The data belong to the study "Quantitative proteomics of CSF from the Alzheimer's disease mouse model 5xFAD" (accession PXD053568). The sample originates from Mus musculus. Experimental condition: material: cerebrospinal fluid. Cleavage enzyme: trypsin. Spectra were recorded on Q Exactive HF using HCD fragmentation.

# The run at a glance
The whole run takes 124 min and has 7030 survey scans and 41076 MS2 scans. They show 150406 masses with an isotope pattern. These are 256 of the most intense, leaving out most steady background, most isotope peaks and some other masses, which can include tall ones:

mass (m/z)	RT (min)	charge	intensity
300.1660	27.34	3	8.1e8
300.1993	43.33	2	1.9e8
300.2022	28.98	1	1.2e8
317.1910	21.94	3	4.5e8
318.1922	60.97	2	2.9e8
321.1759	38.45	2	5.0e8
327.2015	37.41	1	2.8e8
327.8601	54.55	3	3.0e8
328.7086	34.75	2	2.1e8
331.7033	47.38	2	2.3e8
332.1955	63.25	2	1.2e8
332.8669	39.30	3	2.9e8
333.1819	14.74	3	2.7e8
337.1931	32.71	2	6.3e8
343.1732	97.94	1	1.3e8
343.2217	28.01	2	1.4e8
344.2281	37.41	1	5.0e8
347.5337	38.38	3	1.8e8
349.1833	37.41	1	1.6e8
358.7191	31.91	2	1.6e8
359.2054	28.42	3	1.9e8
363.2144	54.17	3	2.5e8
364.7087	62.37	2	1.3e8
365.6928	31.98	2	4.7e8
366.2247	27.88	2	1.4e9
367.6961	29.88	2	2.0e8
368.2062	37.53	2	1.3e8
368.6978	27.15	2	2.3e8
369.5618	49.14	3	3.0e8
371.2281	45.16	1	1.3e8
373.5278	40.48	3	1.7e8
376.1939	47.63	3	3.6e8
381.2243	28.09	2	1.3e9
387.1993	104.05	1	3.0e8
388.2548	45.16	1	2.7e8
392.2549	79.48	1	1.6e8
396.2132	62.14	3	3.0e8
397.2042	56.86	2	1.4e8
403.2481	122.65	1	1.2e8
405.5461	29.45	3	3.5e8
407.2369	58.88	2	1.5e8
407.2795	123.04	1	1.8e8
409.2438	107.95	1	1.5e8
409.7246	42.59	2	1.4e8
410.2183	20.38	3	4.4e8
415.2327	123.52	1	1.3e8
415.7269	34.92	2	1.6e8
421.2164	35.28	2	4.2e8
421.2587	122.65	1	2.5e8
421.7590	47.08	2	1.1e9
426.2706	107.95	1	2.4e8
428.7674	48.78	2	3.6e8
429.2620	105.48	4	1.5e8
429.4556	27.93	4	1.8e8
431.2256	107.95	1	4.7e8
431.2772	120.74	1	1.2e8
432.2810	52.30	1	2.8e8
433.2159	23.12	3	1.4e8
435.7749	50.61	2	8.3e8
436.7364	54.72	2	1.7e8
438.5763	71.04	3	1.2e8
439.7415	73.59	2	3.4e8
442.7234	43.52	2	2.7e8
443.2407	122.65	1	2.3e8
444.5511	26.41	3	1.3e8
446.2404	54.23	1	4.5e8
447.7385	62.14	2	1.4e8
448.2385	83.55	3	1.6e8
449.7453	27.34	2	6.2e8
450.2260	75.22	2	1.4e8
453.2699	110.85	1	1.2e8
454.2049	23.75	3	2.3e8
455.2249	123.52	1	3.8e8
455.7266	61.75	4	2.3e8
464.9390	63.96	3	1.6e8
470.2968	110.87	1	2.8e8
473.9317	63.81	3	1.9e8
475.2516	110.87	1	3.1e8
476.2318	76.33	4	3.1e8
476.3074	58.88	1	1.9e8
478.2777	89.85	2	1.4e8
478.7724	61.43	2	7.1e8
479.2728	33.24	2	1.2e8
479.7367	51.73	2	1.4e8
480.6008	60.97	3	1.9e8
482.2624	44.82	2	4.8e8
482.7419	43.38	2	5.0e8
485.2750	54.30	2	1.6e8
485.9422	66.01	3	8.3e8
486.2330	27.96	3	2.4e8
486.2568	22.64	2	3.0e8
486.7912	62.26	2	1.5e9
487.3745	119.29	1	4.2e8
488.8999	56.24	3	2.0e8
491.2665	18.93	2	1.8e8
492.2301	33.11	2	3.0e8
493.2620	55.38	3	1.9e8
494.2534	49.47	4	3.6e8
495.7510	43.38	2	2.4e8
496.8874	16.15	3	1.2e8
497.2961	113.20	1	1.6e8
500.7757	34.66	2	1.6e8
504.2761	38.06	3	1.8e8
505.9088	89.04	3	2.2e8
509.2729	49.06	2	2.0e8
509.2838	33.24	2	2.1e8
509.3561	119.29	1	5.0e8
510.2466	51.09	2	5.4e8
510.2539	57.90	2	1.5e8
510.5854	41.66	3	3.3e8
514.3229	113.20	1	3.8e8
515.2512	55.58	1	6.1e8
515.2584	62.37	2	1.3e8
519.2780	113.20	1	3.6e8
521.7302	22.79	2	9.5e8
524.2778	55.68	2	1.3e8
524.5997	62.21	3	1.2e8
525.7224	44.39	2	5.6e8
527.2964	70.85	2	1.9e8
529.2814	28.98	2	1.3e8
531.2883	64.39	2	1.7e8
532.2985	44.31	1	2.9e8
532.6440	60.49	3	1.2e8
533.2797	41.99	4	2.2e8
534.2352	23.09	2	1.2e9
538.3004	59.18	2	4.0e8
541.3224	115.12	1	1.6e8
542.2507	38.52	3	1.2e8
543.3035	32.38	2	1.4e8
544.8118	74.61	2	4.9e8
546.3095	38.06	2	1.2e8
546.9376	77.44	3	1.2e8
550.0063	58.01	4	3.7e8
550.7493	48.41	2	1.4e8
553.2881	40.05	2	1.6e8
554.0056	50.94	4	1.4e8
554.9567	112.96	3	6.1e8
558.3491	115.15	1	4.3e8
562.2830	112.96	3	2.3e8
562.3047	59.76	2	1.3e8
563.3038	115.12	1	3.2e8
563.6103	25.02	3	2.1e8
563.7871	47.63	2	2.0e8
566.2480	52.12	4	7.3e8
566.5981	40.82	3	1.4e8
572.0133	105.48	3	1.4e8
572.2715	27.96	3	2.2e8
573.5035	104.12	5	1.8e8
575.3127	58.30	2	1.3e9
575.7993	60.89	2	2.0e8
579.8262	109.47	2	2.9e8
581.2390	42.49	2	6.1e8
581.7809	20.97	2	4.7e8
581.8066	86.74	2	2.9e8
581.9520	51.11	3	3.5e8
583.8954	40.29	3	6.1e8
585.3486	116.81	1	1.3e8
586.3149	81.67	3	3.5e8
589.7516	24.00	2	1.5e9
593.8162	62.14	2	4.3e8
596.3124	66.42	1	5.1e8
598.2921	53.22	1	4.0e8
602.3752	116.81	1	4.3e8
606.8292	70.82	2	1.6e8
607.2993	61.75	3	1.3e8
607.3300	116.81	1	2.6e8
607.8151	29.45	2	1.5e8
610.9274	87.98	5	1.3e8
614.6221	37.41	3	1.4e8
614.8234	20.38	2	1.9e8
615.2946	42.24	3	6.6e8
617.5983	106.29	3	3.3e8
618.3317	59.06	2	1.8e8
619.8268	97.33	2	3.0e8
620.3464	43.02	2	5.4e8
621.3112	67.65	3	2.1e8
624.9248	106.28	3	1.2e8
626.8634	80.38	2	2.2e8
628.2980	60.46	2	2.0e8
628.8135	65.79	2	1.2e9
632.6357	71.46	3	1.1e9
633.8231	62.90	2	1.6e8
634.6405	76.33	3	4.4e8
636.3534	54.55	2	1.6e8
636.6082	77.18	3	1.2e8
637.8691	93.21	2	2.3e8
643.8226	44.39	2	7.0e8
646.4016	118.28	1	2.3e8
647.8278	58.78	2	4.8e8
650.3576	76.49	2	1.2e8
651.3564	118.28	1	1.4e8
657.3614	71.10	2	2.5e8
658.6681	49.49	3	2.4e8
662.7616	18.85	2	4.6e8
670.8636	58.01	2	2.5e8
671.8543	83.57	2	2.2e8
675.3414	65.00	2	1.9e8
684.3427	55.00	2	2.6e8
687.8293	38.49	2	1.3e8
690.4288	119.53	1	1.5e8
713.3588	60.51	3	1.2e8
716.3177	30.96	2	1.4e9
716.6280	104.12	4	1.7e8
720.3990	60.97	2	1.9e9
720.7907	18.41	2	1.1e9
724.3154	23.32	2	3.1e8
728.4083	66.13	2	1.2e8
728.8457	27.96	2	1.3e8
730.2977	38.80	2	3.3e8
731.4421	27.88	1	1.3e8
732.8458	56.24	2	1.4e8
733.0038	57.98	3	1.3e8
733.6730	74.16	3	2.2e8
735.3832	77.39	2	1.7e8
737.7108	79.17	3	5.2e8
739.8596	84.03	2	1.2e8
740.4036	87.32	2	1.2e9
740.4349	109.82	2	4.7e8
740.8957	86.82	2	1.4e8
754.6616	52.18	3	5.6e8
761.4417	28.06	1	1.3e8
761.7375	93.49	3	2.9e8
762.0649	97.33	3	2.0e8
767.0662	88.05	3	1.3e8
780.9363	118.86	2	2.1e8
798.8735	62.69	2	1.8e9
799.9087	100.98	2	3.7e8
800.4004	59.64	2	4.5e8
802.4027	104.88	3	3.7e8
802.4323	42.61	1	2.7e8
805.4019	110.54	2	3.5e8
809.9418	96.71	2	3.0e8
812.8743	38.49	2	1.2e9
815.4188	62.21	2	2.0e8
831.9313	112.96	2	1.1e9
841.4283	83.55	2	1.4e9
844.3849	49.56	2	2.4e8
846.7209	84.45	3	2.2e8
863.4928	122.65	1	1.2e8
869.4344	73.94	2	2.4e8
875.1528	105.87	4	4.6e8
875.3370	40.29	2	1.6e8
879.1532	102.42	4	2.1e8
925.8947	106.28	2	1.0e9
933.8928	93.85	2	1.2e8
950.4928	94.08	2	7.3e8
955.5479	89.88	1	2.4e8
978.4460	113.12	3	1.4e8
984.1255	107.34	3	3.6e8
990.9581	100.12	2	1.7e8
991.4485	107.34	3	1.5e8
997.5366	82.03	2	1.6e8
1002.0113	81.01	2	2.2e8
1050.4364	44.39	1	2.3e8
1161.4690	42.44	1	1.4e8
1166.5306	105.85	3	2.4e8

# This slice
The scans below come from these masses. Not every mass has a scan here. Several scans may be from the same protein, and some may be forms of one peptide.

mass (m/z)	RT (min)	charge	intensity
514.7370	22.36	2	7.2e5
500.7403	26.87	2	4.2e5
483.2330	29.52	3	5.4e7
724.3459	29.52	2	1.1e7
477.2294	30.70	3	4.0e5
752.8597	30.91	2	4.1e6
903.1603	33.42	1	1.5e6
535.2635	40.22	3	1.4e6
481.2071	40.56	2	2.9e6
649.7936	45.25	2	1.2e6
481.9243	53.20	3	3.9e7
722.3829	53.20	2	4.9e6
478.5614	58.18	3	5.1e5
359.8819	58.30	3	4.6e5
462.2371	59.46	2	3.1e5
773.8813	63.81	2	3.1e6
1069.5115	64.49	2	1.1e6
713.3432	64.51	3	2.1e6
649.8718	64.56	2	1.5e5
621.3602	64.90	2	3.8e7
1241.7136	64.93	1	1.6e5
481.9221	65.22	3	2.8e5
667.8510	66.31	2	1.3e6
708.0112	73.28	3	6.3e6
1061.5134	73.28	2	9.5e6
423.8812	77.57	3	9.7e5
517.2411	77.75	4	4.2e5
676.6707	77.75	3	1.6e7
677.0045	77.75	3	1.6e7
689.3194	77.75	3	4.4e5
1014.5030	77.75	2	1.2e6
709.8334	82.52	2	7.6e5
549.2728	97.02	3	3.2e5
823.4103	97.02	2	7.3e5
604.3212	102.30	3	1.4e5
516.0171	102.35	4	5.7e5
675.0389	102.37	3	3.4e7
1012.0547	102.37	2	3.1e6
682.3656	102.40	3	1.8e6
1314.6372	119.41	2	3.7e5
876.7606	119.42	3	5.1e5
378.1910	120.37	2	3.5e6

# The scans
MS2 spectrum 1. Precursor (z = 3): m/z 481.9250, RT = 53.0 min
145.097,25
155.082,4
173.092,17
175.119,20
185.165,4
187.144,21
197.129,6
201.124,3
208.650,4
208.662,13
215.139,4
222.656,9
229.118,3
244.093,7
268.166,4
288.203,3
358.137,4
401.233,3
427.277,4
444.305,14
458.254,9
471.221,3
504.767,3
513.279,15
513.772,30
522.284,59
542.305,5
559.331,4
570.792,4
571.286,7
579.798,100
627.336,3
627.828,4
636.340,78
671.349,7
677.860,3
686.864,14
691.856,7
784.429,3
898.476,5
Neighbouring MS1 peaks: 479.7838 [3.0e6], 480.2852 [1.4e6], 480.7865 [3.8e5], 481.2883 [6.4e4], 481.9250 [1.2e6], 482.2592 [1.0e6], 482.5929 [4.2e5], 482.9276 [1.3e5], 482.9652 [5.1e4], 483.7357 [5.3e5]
Identified fragments:
y1 +R 175.119
y3 +LR 444.305
y3^2+ 222.656
y4 +D 559.331
y6^2+ +LE 401.233
y7^2+ +N 458.254
y8^2+ +Q 522.284
y9^2+ +D 579.798
y10^2+ +I 636.340
y11^2+ +T 686.864
b2 +AT 173.092
y3-17 427.277
y4-17 542.305
y5-17 671.349
y6-17 784.429
y7-17 898.476
y8-18^2+ 513.279
y8-17^2+ 513.772
y9-18^2+ 570.792
y9-17^2+ 571.286
y10-18^2+ 627.336
y10-17^2+ 627.828
y11-18^2+ 677.860
b2-18 155.082
b3-18 268.166
a2 145.097
internal TI-28 187.144
internal TI-18 197.129
internal ID-28 201.124
internal TI 215.139
internal ID 229.118
internal DQ 244.093
internal DQN 358.137
internal IDQN 471.221
Putative peptide: ATIDQNLEDLRR, 99%

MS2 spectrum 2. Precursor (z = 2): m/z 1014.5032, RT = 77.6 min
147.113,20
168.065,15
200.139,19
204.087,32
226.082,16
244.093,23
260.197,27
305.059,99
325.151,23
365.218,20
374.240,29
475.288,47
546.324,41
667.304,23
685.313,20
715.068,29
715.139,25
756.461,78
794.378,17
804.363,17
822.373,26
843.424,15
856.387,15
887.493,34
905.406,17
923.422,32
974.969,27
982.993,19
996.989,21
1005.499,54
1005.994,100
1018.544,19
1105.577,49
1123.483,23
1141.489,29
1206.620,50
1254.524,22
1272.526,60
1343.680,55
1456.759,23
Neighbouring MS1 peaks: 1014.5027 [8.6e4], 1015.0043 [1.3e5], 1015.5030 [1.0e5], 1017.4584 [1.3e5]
Identified fragments:
y1 +K 147.113
y2 +L 260.197
y3 +N 374.240
y4 +T 475.288
y5 +A 546.324
y7 +PL 756.461
y8 +M 887.493
y9 +M 1018.544
y10 +S 1105.577
y11 +T 1206.620
y12 +H 1343.680
y13 +L 1456.759
y15^2+ +DN 843.424
b2 +EN 244.093
b6 685.313
b7 +H 822.373
b8 +T 923.422
b10 +SM 1141.489
b11 +M 1272.526
b2-18 226.082
b3-18 325.151
b6-18 667.304
b7-18 804.363
b8-18 905.406
b10-18 1123.483
b11-18 1254.524
a7 794.378
parent-18^2+ 1005.499
parent-17^2+ 1005.994
Putative peptide: ENVDNLHTSMMPLATNLK, 99%

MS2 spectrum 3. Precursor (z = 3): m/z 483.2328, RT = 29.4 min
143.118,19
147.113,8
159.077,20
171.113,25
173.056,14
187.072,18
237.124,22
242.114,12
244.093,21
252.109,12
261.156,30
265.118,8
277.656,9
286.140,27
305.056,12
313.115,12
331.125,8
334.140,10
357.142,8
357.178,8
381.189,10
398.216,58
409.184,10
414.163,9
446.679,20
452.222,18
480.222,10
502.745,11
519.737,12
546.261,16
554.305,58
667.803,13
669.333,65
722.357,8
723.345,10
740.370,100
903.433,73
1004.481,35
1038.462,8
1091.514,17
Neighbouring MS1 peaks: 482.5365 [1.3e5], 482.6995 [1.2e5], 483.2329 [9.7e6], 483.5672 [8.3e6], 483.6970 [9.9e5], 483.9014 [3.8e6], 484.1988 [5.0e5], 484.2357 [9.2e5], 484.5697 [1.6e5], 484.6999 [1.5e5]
Identified fragments:
y1 +K 147.113
y2 +N 261.156
y3 +H 398.216
y5 +GV 554.305
y5^2+ 277.656
y6 +D 669.333
y7 +A 740.370
y8 +Y 903.433
y8^2+ 452.222
y9 +T 1004.481
y9^2+ 502.745
y10 +S 1091.514
y10^2+ 546.261
y13^2+ +GDA 667.803
b2 +LG 171.113
b3 +D 286.140
b4 +A 357.178
y3-17 381.189
y7-18 722.357
y7-17 723.345
a2 143.118
internal AS 159.077
internal GD 173.056
internal DA 187.072
internal TY-28 237.124
internal GDA 244.093
internal HN 252.109
internal TY 265.118
internal GDAS 331.125
internal DGVH 409.184
Putative peptide: LGDASTYADGVHNK, 99%

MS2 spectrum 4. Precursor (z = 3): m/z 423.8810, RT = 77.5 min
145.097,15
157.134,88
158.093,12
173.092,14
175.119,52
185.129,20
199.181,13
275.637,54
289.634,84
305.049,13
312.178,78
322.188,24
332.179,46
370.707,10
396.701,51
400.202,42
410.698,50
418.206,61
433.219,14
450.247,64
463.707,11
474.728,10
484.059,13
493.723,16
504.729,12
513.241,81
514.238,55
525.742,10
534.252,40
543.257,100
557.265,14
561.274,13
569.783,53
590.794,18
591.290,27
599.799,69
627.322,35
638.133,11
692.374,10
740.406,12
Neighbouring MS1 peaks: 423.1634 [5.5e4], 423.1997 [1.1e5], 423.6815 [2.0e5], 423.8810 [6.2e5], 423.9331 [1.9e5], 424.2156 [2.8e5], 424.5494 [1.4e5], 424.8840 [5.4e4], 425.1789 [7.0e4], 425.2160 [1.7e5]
Identified fragments:
y1 +R 175.119
y2 +F 322.188
y3 +Q 450.247
y7^2+ 493.723
y8^2+ +V 543.257
y9^2+ +L 599.799
y9^3+ 400.202
b2 +AL 185.129
y1-17 158.093
y3-17 433.219
y8-18^2+ 534.252
y9-18^2+ 590.794
y9-17^2+ 591.290
a2 157.134
parent-17^3+ 418.206
Putative peptide: ALVQQLEQFR with a calcium ion in place of two protons (+37.947 Da) (unlocalised), 90%

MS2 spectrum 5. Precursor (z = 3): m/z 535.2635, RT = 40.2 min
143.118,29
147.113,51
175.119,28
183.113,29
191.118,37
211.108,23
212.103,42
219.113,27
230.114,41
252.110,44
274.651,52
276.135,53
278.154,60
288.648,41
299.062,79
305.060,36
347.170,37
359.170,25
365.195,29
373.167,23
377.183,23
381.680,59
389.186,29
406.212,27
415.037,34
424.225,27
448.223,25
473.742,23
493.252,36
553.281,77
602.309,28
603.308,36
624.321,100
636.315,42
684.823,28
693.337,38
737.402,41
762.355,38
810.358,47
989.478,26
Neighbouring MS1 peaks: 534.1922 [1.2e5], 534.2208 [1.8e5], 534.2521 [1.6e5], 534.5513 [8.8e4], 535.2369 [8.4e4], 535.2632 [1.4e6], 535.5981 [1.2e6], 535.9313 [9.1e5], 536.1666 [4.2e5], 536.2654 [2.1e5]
Identified fragments: nothing assigned
Putative peptide: unassigned

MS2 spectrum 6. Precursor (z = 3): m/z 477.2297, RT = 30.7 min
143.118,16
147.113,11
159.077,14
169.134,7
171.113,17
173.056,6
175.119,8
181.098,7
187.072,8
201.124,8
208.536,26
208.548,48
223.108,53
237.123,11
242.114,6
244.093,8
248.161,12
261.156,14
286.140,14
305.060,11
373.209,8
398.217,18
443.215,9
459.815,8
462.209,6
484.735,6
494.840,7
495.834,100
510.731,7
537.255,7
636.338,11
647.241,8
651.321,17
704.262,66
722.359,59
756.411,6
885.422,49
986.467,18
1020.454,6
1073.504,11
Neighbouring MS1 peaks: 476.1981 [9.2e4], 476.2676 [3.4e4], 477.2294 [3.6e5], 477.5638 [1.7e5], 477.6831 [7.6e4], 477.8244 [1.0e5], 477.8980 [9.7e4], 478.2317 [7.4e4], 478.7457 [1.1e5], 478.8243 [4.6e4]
Compared with scan 3, this peptide measures about 18.01 Da lighter. Shared peaks include that scan's b2, b3, y1, y2 and y3. Moved by the same mass, divided by the ion's charge: that scan's y6 to 651.321, y7 to 722.359, y8 to 885.422, y8^2+ to 443.215, y9 to 986.467.
Identified fragments:
y1 +K 147.113
y2 +N 261.156
y3 +H 398.217
y6 +D[Dehydrated]GV 651.321
y7 +A 722.359
y8 +Y 885.422
y8^2+ 443.215
y9 +T 986.467
y10 +S 1073.504
y10^2+ 537.255
b2 +LG 171.113
b3 +D 286.140
y9-18^2+ 484.735
a2 143.118
internal GDA 244.093
Putative peptide: LGDASTYAD[Dehydrated]GVHNK, 85%

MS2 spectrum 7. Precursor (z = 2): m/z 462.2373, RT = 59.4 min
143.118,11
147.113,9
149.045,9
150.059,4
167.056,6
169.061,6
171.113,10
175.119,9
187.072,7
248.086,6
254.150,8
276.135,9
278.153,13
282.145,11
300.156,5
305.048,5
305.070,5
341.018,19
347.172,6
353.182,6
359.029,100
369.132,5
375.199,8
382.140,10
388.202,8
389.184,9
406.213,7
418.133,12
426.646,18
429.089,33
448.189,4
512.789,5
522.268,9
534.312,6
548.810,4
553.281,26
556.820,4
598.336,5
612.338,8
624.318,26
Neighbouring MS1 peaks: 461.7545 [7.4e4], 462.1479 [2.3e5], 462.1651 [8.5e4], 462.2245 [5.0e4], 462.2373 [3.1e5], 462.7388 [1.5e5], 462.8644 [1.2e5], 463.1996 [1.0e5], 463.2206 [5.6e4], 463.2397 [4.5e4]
Identified fragments:
y1 +K 147.113
y2 +M 278.153
y3 +Q 406.213
y4 +F 553.281
y5 +A 624.318
b2 +EG 187.072
b3 +L 300.156
y3-18 388.202
y3-17 389.184
b2-18 169.061
b3-18 282.145
b4-18 353.182
internal AFQ 347.172
Putative peptide: EGLAFQMK, 99%

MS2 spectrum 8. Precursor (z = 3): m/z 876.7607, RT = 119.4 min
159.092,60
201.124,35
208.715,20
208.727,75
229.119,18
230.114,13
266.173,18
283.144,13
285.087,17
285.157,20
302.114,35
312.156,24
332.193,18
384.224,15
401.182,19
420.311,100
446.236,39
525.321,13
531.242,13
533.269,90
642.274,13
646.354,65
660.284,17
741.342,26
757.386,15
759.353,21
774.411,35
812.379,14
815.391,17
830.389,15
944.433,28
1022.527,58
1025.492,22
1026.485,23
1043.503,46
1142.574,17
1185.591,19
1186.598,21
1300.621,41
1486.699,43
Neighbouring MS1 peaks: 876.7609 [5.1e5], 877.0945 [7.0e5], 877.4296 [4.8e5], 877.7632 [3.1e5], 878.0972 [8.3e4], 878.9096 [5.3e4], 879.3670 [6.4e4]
Identified fragments:
y3 +NAK 332.193
y4 +N 446.236
y5 +S 533.269
y6 +L 646.354
y7 +Q 774.411
y9 +FT 1022.527
y10 +Y 1185.591
y11 +D 1300.621
y12 +W 1486.699
b2 +EV 229.119
b6 660.284
b7 +V 759.353
b8 +A 830.389
b9 +N 944.433
b10 +V 1043.503
b11 +V 1142.574
y7-17 757.386
b3-18 312.156
b6-18 642.274
b7-18 741.342
b8-18 812.379
b10-18 1025.492
b10-17 1026.485
a2 201.124
internal TQ 230.114
internal VAN 285.157
internal WD 302.114
internal VANV 384.224
internal VWD 401.182
immonium W 159.092
y10 iso1 1186.598
Putative peptide: EVTSDQVANVVWDYFTQLSNNAK, 99%

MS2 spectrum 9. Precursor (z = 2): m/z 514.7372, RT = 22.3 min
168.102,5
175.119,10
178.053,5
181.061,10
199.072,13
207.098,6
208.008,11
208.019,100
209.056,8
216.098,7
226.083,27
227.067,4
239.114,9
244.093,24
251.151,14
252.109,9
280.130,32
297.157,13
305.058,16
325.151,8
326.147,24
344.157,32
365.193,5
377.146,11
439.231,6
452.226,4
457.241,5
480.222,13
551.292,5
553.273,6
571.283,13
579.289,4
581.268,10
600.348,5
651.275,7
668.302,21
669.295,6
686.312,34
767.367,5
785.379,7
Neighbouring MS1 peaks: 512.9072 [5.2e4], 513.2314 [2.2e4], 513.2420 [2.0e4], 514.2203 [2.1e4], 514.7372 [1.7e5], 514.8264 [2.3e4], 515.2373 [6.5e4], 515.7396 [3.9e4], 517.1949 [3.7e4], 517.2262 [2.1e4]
Identified fragments:
y2 +TS 207.098
y3 +H 344.157
y4 +L 457.241
y5 +N 571.283
y6 +D 686.312
y7 +V 785.379
b2 +EN 244.093
y3-18 326.147
y4-18 439.231
y5-18 553.273
y7-18 767.367
b2-18 226.083
b2-17 227.067
b3-18 325.151
a2 216.098
internal HT 239.114
internal LH 251.151
internal NLH 365.193
internal DNLH 480.222
Putative peptide: ENVDNLHTS, 99%

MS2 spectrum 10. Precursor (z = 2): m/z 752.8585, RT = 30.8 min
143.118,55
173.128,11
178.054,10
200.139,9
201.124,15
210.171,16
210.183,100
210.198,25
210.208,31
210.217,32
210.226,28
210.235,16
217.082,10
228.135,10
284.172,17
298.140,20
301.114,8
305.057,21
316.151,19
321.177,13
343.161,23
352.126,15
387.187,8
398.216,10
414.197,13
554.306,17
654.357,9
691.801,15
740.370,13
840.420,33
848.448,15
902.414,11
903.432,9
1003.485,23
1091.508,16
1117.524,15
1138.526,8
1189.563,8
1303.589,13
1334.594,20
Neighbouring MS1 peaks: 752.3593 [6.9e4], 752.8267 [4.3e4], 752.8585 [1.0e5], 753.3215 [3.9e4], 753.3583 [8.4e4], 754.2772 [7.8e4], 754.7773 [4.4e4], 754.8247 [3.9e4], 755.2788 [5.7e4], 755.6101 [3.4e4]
Compared with scan 3, this peptide measures about 57.03 Da heavier. The peaks in common include scan 3's y3, y5, y7, y8 and y10. Moved by the same mass: scan 3's b2 to 228.135, b3 to 343.161, b4 to 414.197.
Identified fragments:
y3 +HNK 398.216
y5 +GV 554.306
y7 +AD 740.370
y8 +Y 903.432
y10 +ST 1091.508
y13 +GDA 1334.594
b2 +[Carbamidomethyl]-LG 228.135
b3 +D 343.161
b4 +A 414.197
a1 143.118
a2 200.139
Putative peptide: [Carbamidomethyl]-LGDASTYADGVHNK, 85%

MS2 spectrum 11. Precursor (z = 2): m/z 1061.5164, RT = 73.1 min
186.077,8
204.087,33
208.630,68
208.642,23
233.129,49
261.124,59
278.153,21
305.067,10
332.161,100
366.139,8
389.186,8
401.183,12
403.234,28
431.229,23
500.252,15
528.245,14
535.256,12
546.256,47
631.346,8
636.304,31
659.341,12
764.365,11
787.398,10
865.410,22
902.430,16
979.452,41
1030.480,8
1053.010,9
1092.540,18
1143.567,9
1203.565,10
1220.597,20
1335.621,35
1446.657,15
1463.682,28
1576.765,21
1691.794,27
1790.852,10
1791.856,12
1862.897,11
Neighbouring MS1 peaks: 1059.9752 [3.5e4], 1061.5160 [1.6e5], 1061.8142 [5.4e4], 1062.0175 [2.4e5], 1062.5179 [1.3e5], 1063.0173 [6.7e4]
Identified fragments:
y2 +MK 278.153
y4 +QE 535.256
y5 +T 636.304
y6 +Q 764.365
y7 +T 865.410
y8 +N 979.452
y9 +I 1092.540
y10 +Q 1220.597
y11 +D 1335.621
y12 +Q 1463.682
y13 +L 1576.765
y14 +D 1691.794
y15 +V 1790.852
b2 +PY 261.124
b3 +A 332.161
b4 +V 431.229
b5 +D 546.256
b6 +L 659.341
b7 +Q 787.398
b8 +D 902.430
b9 +Q 1030.480
b10 +I 1143.567
y3-18 389.186
y10-17 1203.565
y12-17 1446.657
b5-18 528.245
a2 233.129
a4 403.234
a6 631.346
y15 iso1 1791.856
Putative peptide: PYAVDLQDQINTQTQEMK, 99%

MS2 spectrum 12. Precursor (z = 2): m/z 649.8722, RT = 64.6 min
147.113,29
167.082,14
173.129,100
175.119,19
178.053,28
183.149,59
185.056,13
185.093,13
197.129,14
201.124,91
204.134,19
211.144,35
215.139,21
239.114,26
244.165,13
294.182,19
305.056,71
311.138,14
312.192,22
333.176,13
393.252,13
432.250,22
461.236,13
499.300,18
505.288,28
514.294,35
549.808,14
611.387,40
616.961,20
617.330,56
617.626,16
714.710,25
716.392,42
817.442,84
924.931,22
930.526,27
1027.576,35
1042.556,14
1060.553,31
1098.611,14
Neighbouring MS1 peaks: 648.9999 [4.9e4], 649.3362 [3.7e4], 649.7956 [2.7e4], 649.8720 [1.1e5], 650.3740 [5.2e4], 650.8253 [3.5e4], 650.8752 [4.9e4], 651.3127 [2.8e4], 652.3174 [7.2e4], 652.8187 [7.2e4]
Identified fragments:
y1 +K 147.113
y2 +E[Carbamidomethyl] 333.176
y3 +Q 461.236
y5 +GV 617.330
y6 +V 716.392
y7 +T 817.442
y8 +L 930.526
y9 +P 1027.576
y9^2+ 514.294
y10 +A 1098.611
y10^2+ 549.808
b2 +SL 201.124
y9-18^2+ 505.288
a2 173.129
a3 244.165
internal PL-28 183.149
internal LT-18 197.129
internal PL 211.144
internal LT 215.139
internal PLT-18 294.182
internal PLT 312.192
Putative peptide: SLAPLTVGVQE[Carbamidomethyl]K, 40%; else SLAPLTVGVQEK[Carbamidomethyl], 30%
Same sequence; the site is what is uncertain.

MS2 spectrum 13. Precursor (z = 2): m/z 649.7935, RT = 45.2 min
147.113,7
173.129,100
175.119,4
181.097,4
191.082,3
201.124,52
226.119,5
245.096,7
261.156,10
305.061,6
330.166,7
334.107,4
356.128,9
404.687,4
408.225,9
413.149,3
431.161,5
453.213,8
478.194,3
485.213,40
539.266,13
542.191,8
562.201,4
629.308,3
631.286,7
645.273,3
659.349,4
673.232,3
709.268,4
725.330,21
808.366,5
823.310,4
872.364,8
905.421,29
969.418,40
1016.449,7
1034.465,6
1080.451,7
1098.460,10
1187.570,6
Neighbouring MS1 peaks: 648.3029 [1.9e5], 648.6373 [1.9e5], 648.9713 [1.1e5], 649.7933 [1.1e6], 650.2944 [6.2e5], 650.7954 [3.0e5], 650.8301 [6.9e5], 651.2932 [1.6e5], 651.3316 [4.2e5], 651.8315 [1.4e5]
Identified fragments:
y1 +K 147.113
y2 +N 261.156
y3 +F 408.225
y4 +M 539.266
y6 +GE 725.330
y7 +M[Oxidation] 872.364
y8 +P 969.418
y8^2+ 485.213
y9 +E 1098.460
b2 +TV 201.124
b3 +E 330.166
y7-64 808.366
y8-64 905.421
y8-64^2+ 453.213
y9-64 1034.465
y9-18 1080.451
a2 173.129
internal PM[Oxidation] 245.096
internal M[Oxidation]GE 334.107
internal EPM[Oxidation]G 431.161
internal PM[Oxidation]GEM 562.201
internal PM[Oxidation]GEMF 709.268
Putative peptide: TVEPM[Oxidation]GEMFNK, 99%

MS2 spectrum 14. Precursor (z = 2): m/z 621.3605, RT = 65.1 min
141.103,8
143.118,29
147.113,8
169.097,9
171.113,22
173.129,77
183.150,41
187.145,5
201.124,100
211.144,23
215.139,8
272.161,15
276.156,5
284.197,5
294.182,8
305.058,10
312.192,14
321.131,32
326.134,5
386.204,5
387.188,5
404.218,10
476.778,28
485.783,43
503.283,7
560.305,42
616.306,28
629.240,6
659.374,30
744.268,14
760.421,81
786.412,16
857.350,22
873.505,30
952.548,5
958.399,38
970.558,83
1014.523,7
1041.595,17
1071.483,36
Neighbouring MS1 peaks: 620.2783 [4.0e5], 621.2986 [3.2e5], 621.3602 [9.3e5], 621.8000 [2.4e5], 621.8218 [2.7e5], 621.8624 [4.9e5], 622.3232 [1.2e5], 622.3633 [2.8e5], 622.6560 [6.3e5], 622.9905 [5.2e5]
Identified fragments:
y1 +K 147.113
y2 +E 276.156
y3 +Q 404.218
y4 +V 503.283
y5 +G 560.305
y6 +V 659.374
y7 +T 760.421
y8 +L 873.505
y9 +P 970.558
y9^2+ 485.783
y10 +A 1041.595
b2 +SL 201.124
b3 +A 272.161
y3-18 386.204
y3-17 387.188
y9-18 952.548
y9-18^2+ 476.778
a2 173.129
internal AP-28 141.103
internal AP 169.097
internal PL-28 183.150
internal LT-28 187.145
internal PL 211.144
internal LT 215.139
internal PLT-18 294.182
internal PLT 312.192
Putative peptide: SLAPLTVGVQEK, 99%

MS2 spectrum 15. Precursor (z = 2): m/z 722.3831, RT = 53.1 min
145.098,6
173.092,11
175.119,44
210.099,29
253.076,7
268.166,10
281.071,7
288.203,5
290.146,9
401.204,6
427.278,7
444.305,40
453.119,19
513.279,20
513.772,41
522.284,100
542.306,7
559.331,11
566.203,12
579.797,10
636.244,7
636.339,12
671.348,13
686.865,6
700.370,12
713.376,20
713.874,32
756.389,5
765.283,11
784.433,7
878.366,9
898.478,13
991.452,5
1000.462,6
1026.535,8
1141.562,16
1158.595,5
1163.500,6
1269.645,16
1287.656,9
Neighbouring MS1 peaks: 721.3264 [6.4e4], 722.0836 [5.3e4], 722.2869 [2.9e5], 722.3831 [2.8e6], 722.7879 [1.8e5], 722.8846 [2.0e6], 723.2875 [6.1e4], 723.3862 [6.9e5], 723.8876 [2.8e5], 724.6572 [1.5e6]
Same neutral mass as scan 1, in a different charge state and at about the same time. The peaks in common include scan 1's b2, y1, y3, y4, y8^2+, y9^2+, y10^2+ and y11^2+.
Identified fragments:
y1 +R 175.119
y3 +LR 444.305
y4 +D 559.331
y8^2+ 522.284
y9 +D 1158.595
y9^2+ 579.797
y10^2+ +I 636.339
y11^2+ +T 686.865
b2 +AT 173.092
b4 +ID 401.204
b7 +QNL 756.389
b9 +ED 1000.462
b11 +LR 1269.645
y3-17 427.278
y4-17 542.306
y5-17 671.348
y6-17 784.433
y7-17 898.478
y8-17 1026.535
y8-18^2+ 513.279
y8-17^2+ 513.772
y9-17 1141.562
b3-18 268.166
a2 145.098
parent-18^2+ 713.376
parent-17^2+ 713.874
Putative peptide: ATIDQNLEDLRR, 99%

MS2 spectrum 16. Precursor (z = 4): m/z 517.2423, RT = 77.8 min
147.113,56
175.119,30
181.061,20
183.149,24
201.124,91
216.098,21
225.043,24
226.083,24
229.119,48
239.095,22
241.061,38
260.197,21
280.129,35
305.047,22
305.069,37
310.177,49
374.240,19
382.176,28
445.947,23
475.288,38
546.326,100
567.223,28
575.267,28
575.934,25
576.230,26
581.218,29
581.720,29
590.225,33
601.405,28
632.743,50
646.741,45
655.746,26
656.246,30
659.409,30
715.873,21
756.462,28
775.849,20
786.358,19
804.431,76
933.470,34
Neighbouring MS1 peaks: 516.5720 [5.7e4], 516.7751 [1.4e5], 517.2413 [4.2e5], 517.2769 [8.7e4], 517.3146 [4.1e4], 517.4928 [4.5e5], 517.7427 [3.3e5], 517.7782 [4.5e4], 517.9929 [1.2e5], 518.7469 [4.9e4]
Compared with scan 2, this peptide measures about 37.95 Da heavier. The peaks in common include that scan's y1, y2, y3, y4, y5 and y7.
Identified fragments:
y1 +K 147.113
y2 +L 260.197
y3 +N 374.240
y4 +T 475.288
y5 +A 546.326
y6 +L 659.409
y7 +P 756.462
y15^3+ 575.267
b10^2+ 590.225
b11^2+ +M 655.746
b2-18 226.083
b10-18^2+ 581.218
b10-17^2+ 581.720
b11-18^2+ 646.741
a2 216.098
b11^2+ iso1 656.246
Putative peptide: ENVDNLHTSMMPLATNLK + a potassium ion in place of a proton (+37.956 Da) (site open), 90%

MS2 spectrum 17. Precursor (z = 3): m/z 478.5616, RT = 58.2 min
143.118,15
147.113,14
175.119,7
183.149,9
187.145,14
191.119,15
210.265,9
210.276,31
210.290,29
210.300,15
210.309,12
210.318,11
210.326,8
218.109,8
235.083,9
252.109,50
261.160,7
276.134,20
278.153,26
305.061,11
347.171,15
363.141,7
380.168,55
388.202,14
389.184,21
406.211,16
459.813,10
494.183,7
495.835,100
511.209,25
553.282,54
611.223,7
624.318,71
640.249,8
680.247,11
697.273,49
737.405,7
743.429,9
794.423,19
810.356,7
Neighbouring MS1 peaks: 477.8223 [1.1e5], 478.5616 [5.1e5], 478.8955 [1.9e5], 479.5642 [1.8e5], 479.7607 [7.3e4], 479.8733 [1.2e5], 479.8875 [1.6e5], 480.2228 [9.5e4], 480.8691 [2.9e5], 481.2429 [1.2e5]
Compared with scan 7, the neutral mass is about 510.20 Da heavier. The peaks in common include that scan's y1, y2, y3, y4 and y5. Shifted by that mass: that scan's b2 to 697.273 (b6 here), b3 to 810.356 (b7 here).
Identified fragments:
y1 +K 147.113
y2 +M 278.153
y3 +Q 406.211
y4 +F 553.282
y5 +A 624.318
y6 +L 737.405
y7 +G 794.423
b2 +NH 252.109
b3 +Q 380.168
b4 +M 511.209
b5 +E 640.249
b6 +G 697.273
b7 +L 810.356
y3-18 388.202
y3-17 389.184
b2-17 235.083
b3-17 363.141
b4-17 494.183
b6-17 680.247
internal FQ 276.134
internal AFQ 347.171
Putative peptide: NHQMEGLAFQMK, 99%

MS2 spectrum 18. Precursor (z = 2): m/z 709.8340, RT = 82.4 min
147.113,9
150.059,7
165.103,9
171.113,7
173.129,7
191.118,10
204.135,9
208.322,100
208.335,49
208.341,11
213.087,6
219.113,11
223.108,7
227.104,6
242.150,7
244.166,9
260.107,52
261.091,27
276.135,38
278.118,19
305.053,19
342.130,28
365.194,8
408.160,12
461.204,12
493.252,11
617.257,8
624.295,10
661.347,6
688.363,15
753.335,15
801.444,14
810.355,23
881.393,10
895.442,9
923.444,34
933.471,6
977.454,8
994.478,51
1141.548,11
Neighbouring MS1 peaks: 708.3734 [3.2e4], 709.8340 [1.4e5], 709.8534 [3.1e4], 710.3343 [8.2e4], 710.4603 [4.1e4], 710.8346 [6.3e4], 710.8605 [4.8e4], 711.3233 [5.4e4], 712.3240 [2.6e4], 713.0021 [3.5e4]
Identified fragments:
y1 +M 150.059
y2 +Q 278.118
b3 +LNH 365.194
b4 +Q 493.252
b5 +M 624.295
b6 +E 753.335
b7 +G 810.355
b8 +L 923.444
b9 +A 994.478
b10 +F 1141.548
y2-18 260.107
y2-17 261.091
y3-17 408.160
b9-17 977.454
a8 895.442
internal GLA 242.150
Putative peptide: LNHQMEGLAFQM, 99%

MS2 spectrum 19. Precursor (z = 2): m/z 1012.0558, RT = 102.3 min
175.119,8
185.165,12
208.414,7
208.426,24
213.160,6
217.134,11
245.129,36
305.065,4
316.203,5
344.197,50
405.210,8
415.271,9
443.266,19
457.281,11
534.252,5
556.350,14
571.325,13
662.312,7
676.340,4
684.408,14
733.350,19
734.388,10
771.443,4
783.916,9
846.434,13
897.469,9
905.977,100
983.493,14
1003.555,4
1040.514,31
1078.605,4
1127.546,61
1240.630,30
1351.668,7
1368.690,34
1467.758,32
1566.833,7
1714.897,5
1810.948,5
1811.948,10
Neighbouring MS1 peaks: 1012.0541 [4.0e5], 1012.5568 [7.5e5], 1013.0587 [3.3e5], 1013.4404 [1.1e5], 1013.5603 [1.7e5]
Identified fragments:
y1 +R 175.119
y3 +TE 405.210
y4 +E 534.252
y5 +Q 662.312
y6 +A 733.350
y7 +L 846.434
y8 +H 983.493
y9 +G 1040.514
y10 +S 1127.546
y11 +L 1240.630
y12 +Q 1368.690
y13 +V 1467.758
y13^2+ 734.388
y14 +V 1566.833
y14^2+ 783.916
y16 +PF 1810.948
y16^2+ 905.977
b2 +LV 213.160
b4 +PF 457.281
b5 +V 556.350
y12-17 1351.668
y12-17^2+ 676.340
y16-17^2+ 897.469
a2 185.165
internal PF-28 217.134
internal PF 245.129
internal VPF 344.197
internal VPFV 443.266
internal PFVVQ 571.325
internal PFVVQL 684.408
y16 iso1 1811.948
Putative peptide: LVPFVVQLSGHLAQETER, 99%

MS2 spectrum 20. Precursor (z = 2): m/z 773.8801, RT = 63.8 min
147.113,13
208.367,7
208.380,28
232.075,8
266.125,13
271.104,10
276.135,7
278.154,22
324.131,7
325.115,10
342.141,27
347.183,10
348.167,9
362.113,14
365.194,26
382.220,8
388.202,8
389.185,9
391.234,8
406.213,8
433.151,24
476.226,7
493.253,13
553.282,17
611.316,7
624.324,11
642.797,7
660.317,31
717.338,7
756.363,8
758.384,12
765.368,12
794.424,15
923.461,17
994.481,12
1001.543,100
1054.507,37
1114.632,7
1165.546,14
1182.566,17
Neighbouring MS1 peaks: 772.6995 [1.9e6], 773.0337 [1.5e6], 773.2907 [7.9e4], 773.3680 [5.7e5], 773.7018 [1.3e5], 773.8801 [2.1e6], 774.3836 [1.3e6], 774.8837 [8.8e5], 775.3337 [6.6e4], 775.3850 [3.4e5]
Compared with scan 17, the neutral mass is about 113.08 Da heavier. The peaks in common include scan 17's y1, y2, y3, y4, y5 and y7. Moved by the same mass: scan 17's b2 to 365.194 (b3 here), b3 to 493.253 (b4 here).
Identified fragments:
y1 +K 147.113
y2 +M 278.154
y3 +Q 406.213
y4 +F 553.282
y5 +A 624.324
y7 +GL 794.424
y8 +E 923.461
y9 +M 1054.507
y10 +Q 1182.566
y11^2+ +H 660.317
y12^2+ +N 717.338
b3 +LNH 365.194
b4 +Q 493.253
b9 994.481
y3-18 388.202
y3-17 389.185
y10-17 1165.546
b3-18 347.183
b3-17 348.167
b4-17 476.226
parent-17^2+ 765.368
internal HQ 266.125
internal FQ 276.135
Putative peptide: LNHQMEGLAFQMK, 99%

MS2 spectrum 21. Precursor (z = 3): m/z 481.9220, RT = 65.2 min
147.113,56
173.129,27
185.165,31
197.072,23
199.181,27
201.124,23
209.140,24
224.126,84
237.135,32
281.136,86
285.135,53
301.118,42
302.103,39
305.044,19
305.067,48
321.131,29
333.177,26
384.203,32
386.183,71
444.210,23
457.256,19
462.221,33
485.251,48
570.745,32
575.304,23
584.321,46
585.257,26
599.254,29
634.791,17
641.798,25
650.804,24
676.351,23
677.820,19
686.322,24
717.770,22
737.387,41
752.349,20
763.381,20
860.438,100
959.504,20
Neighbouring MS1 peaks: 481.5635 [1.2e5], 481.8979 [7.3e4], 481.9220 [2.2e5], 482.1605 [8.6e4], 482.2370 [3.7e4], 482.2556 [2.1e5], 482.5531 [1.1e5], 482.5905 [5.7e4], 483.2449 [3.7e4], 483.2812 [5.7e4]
Identified fragments:
y1 +K 147.113
y3 +AD 333.177
y4 +E 462.221
y5 +L 575.304
y6 +T 676.351
y7 +S 763.381
y8 +P 860.438
y9 +V 959.504
b2 +VT 201.124
b4 +FH 485.251
b5 +V 584.321
y4-18 444.210
a2 173.129
a4 457.256
internal FHV 384.203
internal TFH 386.183
Putative peptide: VTFHVPSTLEADK, 99%

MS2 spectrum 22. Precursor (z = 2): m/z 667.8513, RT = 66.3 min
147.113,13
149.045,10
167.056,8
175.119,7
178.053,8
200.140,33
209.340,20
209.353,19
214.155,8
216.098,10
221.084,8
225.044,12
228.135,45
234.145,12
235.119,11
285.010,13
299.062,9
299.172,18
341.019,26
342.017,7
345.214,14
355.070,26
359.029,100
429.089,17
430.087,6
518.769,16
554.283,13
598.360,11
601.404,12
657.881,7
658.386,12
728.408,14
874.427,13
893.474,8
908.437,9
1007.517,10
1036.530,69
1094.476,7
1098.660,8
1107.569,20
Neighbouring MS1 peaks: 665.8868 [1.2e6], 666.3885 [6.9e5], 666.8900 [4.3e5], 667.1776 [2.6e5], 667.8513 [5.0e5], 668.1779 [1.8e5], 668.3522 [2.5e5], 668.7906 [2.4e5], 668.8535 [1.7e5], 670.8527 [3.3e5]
Identified fragments:
y1 +K 147.113
y2 +S 234.145
y9 1036.530
y9^2+ 518.769
y10 +A 1107.569
y10^2+ 554.283
b2 +NL 228.135
b3 +A 299.172
b8 874.427
a2 200.140
Putative peptide: NLAPLVEDVQSK and a sodium ion in place of a proton (+21.982 Da), position not fixed by the fragments, 40%

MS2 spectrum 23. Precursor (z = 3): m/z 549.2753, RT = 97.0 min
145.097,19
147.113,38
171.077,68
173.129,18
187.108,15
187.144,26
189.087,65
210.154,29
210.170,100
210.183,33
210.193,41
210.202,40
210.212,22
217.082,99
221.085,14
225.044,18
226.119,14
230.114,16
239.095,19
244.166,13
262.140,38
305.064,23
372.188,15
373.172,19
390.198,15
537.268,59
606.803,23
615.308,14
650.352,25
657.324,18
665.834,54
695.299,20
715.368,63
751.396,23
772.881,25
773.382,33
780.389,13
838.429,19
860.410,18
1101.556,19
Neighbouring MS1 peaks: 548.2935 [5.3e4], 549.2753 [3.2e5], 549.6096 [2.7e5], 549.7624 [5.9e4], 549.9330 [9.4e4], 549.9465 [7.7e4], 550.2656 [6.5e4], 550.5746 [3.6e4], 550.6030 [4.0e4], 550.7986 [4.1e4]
Identified fragments: nothing assigned
Putative peptide: unassigned

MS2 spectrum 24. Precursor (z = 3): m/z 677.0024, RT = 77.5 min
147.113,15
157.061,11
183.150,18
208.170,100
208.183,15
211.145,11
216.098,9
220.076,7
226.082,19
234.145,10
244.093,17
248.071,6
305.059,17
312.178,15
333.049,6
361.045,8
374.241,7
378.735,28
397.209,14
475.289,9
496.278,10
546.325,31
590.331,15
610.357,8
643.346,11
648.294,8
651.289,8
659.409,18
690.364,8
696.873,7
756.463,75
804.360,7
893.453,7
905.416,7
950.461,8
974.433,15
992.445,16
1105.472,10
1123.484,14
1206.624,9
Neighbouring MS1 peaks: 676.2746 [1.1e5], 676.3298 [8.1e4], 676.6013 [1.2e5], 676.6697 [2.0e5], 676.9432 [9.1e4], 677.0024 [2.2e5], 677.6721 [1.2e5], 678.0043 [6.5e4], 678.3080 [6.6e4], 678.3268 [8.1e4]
Identified fragments:
y1 +K 147.113
y3 +NL 374.241
y4 +T 475.289
y5 +A 546.325
y6 +L 659.409
y7 +P 756.463
y7^2+ 378.735
y11 1206.624
b2 +EN 244.093
b2-18 226.082
b7-18 804.360
b8-18 905.416
b9-18 992.445
b10-18 1123.484
a2 216.098
internal PL-28 183.150
internal PL 211.145
internal PLATNL 610.357
Putative peptide: ENVDNLHTSMMPLATNLK selected as M+1, 90%

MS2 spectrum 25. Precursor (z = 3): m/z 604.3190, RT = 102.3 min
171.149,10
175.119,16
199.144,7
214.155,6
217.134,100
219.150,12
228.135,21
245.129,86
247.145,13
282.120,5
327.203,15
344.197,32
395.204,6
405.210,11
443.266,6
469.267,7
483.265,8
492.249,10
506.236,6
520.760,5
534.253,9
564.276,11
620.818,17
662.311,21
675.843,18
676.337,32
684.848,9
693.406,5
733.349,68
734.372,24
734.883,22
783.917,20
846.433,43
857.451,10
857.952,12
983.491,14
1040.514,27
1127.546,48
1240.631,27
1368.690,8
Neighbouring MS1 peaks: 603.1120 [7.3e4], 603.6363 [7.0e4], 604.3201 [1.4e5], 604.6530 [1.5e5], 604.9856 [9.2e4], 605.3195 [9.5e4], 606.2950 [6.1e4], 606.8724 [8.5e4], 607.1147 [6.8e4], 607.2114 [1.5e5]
Compared with scan 19, this peptide measures about 212.16 Da lighter. The peaks in common include scan 19's y6, y7, y8, y9, y10, y11, y12 and y14^2+. Shifted by that mass: that scan's b5 to 344.197 (b3 here).
Identified fragments:
y1 +R 175.119
y3 +TE 405.210
y4 +E 534.253
y5 +Q 662.311
y6 +A 733.349
y7 +L 846.433
y8 +H 983.491
y8^2+ 492.249
y9 +G 1040.514
y9^2+ 520.760
y10 +S 1127.546
y10^2+ 564.276
y11 +L 1240.631
y11^2+ 620.818
y12 +Q 1368.690
y12^2+ 684.848
y14^2+ +VV 783.917
y15^2+ +F 857.451
b2 +PF 245.129
b3 +V 344.197
b4 +V 443.266
b9^2+ 483.265
y12-18^2+ 675.843
y12-17^2+ 676.337
a2 217.134
internal VV-28 171.149
internal VV 199.144
internal FV-28 219.150
internal VQ 228.135
internal FV 247.145
internal SGH 282.120
internal VVQ 327.203
internal LSGH 395.204
y15^2+ iso1 857.952
Putative peptide: PFVVQLSGHLAQETER, 99%

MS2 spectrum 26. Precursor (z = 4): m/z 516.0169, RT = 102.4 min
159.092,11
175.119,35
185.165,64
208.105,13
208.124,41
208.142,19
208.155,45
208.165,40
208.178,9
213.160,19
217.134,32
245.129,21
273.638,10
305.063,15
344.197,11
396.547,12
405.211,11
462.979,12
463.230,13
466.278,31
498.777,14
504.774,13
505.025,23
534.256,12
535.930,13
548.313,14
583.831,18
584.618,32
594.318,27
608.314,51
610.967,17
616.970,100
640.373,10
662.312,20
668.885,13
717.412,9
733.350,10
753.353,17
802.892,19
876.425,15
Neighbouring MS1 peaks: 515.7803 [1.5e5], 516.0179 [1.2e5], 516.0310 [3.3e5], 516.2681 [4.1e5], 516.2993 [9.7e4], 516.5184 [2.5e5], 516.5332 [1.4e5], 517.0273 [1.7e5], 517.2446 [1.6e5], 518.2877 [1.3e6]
Identified fragments: nothing assigned
Putative peptide: none found

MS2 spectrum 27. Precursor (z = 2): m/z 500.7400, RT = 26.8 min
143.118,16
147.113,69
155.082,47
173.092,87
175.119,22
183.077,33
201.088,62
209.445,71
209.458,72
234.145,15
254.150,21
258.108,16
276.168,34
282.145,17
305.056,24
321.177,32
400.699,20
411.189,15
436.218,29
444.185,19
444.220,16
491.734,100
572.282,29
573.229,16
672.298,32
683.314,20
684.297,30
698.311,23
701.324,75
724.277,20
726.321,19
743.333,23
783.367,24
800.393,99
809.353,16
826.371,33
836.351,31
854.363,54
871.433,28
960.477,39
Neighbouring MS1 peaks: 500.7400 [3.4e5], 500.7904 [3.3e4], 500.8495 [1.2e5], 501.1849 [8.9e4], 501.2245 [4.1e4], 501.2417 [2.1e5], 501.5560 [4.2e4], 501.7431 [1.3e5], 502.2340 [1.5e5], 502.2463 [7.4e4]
Identified fragments: nothing assigned
Putative peptide: unidentified

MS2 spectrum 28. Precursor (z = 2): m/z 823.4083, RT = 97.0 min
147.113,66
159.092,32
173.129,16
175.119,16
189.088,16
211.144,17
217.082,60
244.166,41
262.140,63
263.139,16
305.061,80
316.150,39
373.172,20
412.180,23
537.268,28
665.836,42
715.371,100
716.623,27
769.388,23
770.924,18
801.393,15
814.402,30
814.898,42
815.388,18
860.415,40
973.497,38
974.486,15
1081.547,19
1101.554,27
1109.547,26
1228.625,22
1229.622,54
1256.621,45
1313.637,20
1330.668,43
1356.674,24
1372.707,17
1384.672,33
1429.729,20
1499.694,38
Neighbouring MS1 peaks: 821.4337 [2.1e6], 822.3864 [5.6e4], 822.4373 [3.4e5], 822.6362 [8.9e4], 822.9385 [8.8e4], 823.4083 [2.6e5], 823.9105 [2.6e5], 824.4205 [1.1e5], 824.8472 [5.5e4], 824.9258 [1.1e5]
Identified fragments: nothing assigned
Putative peptide: no peptide assigned

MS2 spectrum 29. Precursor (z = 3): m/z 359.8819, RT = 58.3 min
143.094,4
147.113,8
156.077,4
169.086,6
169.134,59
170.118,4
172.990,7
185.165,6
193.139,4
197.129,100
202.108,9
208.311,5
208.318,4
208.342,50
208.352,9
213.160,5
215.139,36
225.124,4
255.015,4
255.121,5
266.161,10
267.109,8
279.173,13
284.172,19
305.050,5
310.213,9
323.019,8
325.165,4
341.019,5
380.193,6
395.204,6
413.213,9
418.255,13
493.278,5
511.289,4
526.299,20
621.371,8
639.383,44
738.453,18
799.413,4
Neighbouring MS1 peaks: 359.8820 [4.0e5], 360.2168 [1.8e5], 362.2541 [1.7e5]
Identified fragments:
y1 +K 147.113
y2 +H 284.172
y3 +E 413.213
y4 +L 526.299
y5 +I 639.383
y6 +V 738.453
y7^2+ +P 418.255
y7^3+ 279.173
y2-18 266.161
y3-18 395.204
y5-18 621.371
b2-18 225.124
a2 215.139
internal IPV 310.213
internal LEH 380.193
internal ILEH 493.278
Putative peptide: EIPVILEHK, 99%

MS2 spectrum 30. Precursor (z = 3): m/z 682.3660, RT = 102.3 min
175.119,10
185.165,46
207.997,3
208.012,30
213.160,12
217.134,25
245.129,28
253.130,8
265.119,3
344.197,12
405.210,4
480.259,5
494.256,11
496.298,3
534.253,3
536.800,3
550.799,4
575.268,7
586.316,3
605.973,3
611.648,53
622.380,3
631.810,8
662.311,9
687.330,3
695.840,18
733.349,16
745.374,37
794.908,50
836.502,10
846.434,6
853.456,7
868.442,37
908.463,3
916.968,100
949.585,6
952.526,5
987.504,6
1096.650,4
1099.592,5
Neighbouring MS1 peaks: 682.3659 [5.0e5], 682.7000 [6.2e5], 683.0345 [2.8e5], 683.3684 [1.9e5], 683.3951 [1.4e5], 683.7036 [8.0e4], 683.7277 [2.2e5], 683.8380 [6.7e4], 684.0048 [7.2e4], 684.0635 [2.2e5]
Identified fragments: nothing assigned
Putative peptide: unassigned

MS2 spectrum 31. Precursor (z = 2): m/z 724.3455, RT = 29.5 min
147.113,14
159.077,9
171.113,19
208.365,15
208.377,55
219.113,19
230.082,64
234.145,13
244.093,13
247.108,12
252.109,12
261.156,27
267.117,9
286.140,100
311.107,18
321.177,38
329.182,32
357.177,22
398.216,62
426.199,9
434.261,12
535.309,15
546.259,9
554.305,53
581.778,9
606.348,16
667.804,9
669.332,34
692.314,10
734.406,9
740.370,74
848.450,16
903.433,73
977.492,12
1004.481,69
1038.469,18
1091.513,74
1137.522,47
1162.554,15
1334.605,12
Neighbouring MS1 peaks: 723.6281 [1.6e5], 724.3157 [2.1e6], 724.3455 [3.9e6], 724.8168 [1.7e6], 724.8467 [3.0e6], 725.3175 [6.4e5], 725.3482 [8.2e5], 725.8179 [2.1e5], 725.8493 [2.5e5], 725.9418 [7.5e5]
Same neutral mass as scan 3, in a different charge state and at about the same time. The peaks in common include scan 3's y5, y6, y7, y8, y9, y10, y10^2+ and y13^2+.
Identified fragments:
y1 +K 147.113
y2 +N 261.156
y3 +H 398.216
y5 +GV 554.305
y6 +D 669.332
y7 +A 740.370
y8 +Y 903.433
y9 +T 1004.481
y10 +S 1091.513
y10^2+ 546.259
y11 +A 1162.554
y11^2+ 581.778
y13 +GD 1334.605
y13^2+ 667.804
b2 +LG 171.113
b3 +D 286.140
b4 +A 357.177
b5-18 426.199
a4 329.182
internal AS 159.077
internal GDA 244.093
internal HN 252.109
Putative peptide: LGDASTYADGVHNK, 99%
Probable co-eluting peptide: YM[Oxidation]C[Carbamidomethyl]ENQATISSK/2 at m/z 724.32, with y2 234.145, b2 311.107, y3 321.177, y4 434.261, y5 535.309, y6 606.348, y7 734.406, y8 848.450, y9 977.492, y10 1137.522

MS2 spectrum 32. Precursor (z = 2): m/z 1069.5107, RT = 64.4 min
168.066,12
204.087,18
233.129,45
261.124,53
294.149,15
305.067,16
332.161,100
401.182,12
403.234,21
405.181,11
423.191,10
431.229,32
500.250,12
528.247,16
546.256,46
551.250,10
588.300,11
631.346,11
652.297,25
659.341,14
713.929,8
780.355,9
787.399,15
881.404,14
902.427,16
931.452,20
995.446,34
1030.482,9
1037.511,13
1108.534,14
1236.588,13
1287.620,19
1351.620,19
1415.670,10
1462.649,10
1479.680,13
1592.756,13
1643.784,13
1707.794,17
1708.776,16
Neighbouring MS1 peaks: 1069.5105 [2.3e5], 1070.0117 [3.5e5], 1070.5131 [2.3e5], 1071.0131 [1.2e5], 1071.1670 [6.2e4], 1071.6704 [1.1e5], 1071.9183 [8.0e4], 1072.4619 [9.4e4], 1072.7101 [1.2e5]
Against scan 11, this peptide measures about 15.99 Da heavier. Recurring here: scan 11's b2, b3, b4, b5, b6, b7, b8 and b9. Moved by the same mass: scan 11's y2 to 294.149, y4 to 551.250, y5 to 652.297, y6 to 780.355, y7 to 881.404.
Identified fragments:
y2 +M[Oxidation]K 294.149
y3 +E 423.191
y4 +Q 551.250
y5 +T 652.297
y6 +Q 780.355
y7 +T 881.404
y8 +N 995.446
y9 +I 1108.534
y10 +Q 1236.588
y11 +D 1351.620
y12 +Q 1479.680
y13 +L 1592.756
y14 +D 1707.794
b2 +PY 261.124
b3 +A 332.161
b4 +V 431.229
b5 +D 546.256
b6 +L 659.341
b7 +Q 787.399
b8 +D 902.427
b9 +Q 1030.482
y3-18 405.181
y5-64 588.300
y8-64 931.452
y11-64 1287.620
y12-64 1415.670
y12-17 1462.649
y14-64 1643.784
b5-18 528.247
a2 233.129
a4 403.234
a6 631.346
parent-64^2+ 1037.511
Putative peptide: PYAVDLQDQINTQTQEM[Oxidation]K, 99%

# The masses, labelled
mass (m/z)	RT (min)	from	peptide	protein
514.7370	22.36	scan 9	ENVDNLHTS	Apoa4
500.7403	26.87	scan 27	unknown	-
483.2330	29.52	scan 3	LGDASTYADGVHNK	Apoa4
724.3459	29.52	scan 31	LGDASTYADGVHNK	Apoa4
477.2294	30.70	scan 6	LGDASTYAD[Dehydrated]GVHNK	Apoa4
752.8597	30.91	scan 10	[Carbamidomethyl]-LGDASTYADGVHNK	Apoa4
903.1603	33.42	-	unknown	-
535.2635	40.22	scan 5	unknown	-
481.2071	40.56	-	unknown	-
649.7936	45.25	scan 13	TVEPM[Oxidation]GEMFNK	Apoa4
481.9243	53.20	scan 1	ATIDQNLEDLRR	Apoa4
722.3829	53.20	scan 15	ATIDQNLEDLRR	Apoa4
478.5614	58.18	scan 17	NHQMEGLAFQMK	Apoa4
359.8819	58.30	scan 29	EIPVILEHK	Dsc3, a contaminant
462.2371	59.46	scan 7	EGLAFQMK	Apoa4
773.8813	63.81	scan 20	LNHQMEGLAFQMK	Apoa4
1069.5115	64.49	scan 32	PYAVDLQDQINTQTQEM[Oxidation]K	Apoa4
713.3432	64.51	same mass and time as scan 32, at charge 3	PYAVDLQDQINTQTQEM[Oxidation]K	Apoa4
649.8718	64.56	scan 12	SLAPLTVGVQE[Carbamidomethyl]K (only a guess)	Apoa4, if the peptide is right
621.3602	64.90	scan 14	SLAPLTVGVQEK	Apoa4
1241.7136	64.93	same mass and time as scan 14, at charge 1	SLAPLTVGVQEK	Apoa4
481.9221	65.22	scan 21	VTFHVPSTLEADK	Dsc3, a contaminant
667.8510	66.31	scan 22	NLAPLVEDVQSK + a sodium ion in place of a proton (+21.982 Da) (site open) (only a guess)	Apoa4, if the peptide is right
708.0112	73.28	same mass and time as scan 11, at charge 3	PYAVDLQDQINTQTQEMK	Apoa4
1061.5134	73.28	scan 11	PYAVDLQDQINTQTQEMK	Apoa4
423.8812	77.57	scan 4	ALVQQLEQFR with a calcium ion in place of two protons (+37.947 Da); the site is not settled	Apoa4
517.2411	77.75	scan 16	ENVDNLHTSMMPLATNLK + a potassium ion in place of a proton (+37.956 Da) (site open)	Apoa4
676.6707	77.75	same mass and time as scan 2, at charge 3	ENVDNLHTSMMPLATNLK	Apoa4
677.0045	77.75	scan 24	ENVDNLHTSMMPLATNLK selected as M+1	Apoa4
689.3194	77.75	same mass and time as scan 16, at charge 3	ENVDNLHTSMMPLATNLK, carrying a potassium ion in place of a proton (+37.956 Da) at an undetermined site	Apoa4
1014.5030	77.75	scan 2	ENVDNLHTSMMPLATNLK	Apoa4
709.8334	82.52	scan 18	LNHQMEGLAFQM	Apoa4
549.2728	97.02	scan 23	unknown	-
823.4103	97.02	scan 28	unknown	-
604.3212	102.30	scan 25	PFVVQLSGHLAQETER	Apoa4
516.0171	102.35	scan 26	unknown	-
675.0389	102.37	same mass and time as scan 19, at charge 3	LVPFVVQLSGHLAQETER	Apoa4
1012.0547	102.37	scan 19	LVPFVVQLSGHLAQETER	Apoa4
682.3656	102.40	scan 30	unknown	-
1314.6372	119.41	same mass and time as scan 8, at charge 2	EVTSDQVANVVWDYFTQLSNNAK	Apoa4
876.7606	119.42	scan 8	EVTSDQVANVVWDYFTQLSNNAK	Apoa4
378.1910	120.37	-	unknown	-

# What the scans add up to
- Scans 1, 2, 3, 4, 6, 7, 8, 9, 10, 11, 13, 14, 15, 16, 17, 18, 19, 20, 24, 25, 31 and 32: 15 peptides of Apolipoprotein A-IV (Apoa4, P06728). These scans cover residues 21-43, 66-97, 137-154, 170-187, 210-246 and 306-326 of its 395 residues. Scans 12 and 22 may belong here too.
- Scans 21 and 29: 2 peptides of Desmocollin-3 (Dsc3, P55850), a common contaminant. These scans cover residues 35-47 and 108-116 of its 896 residues.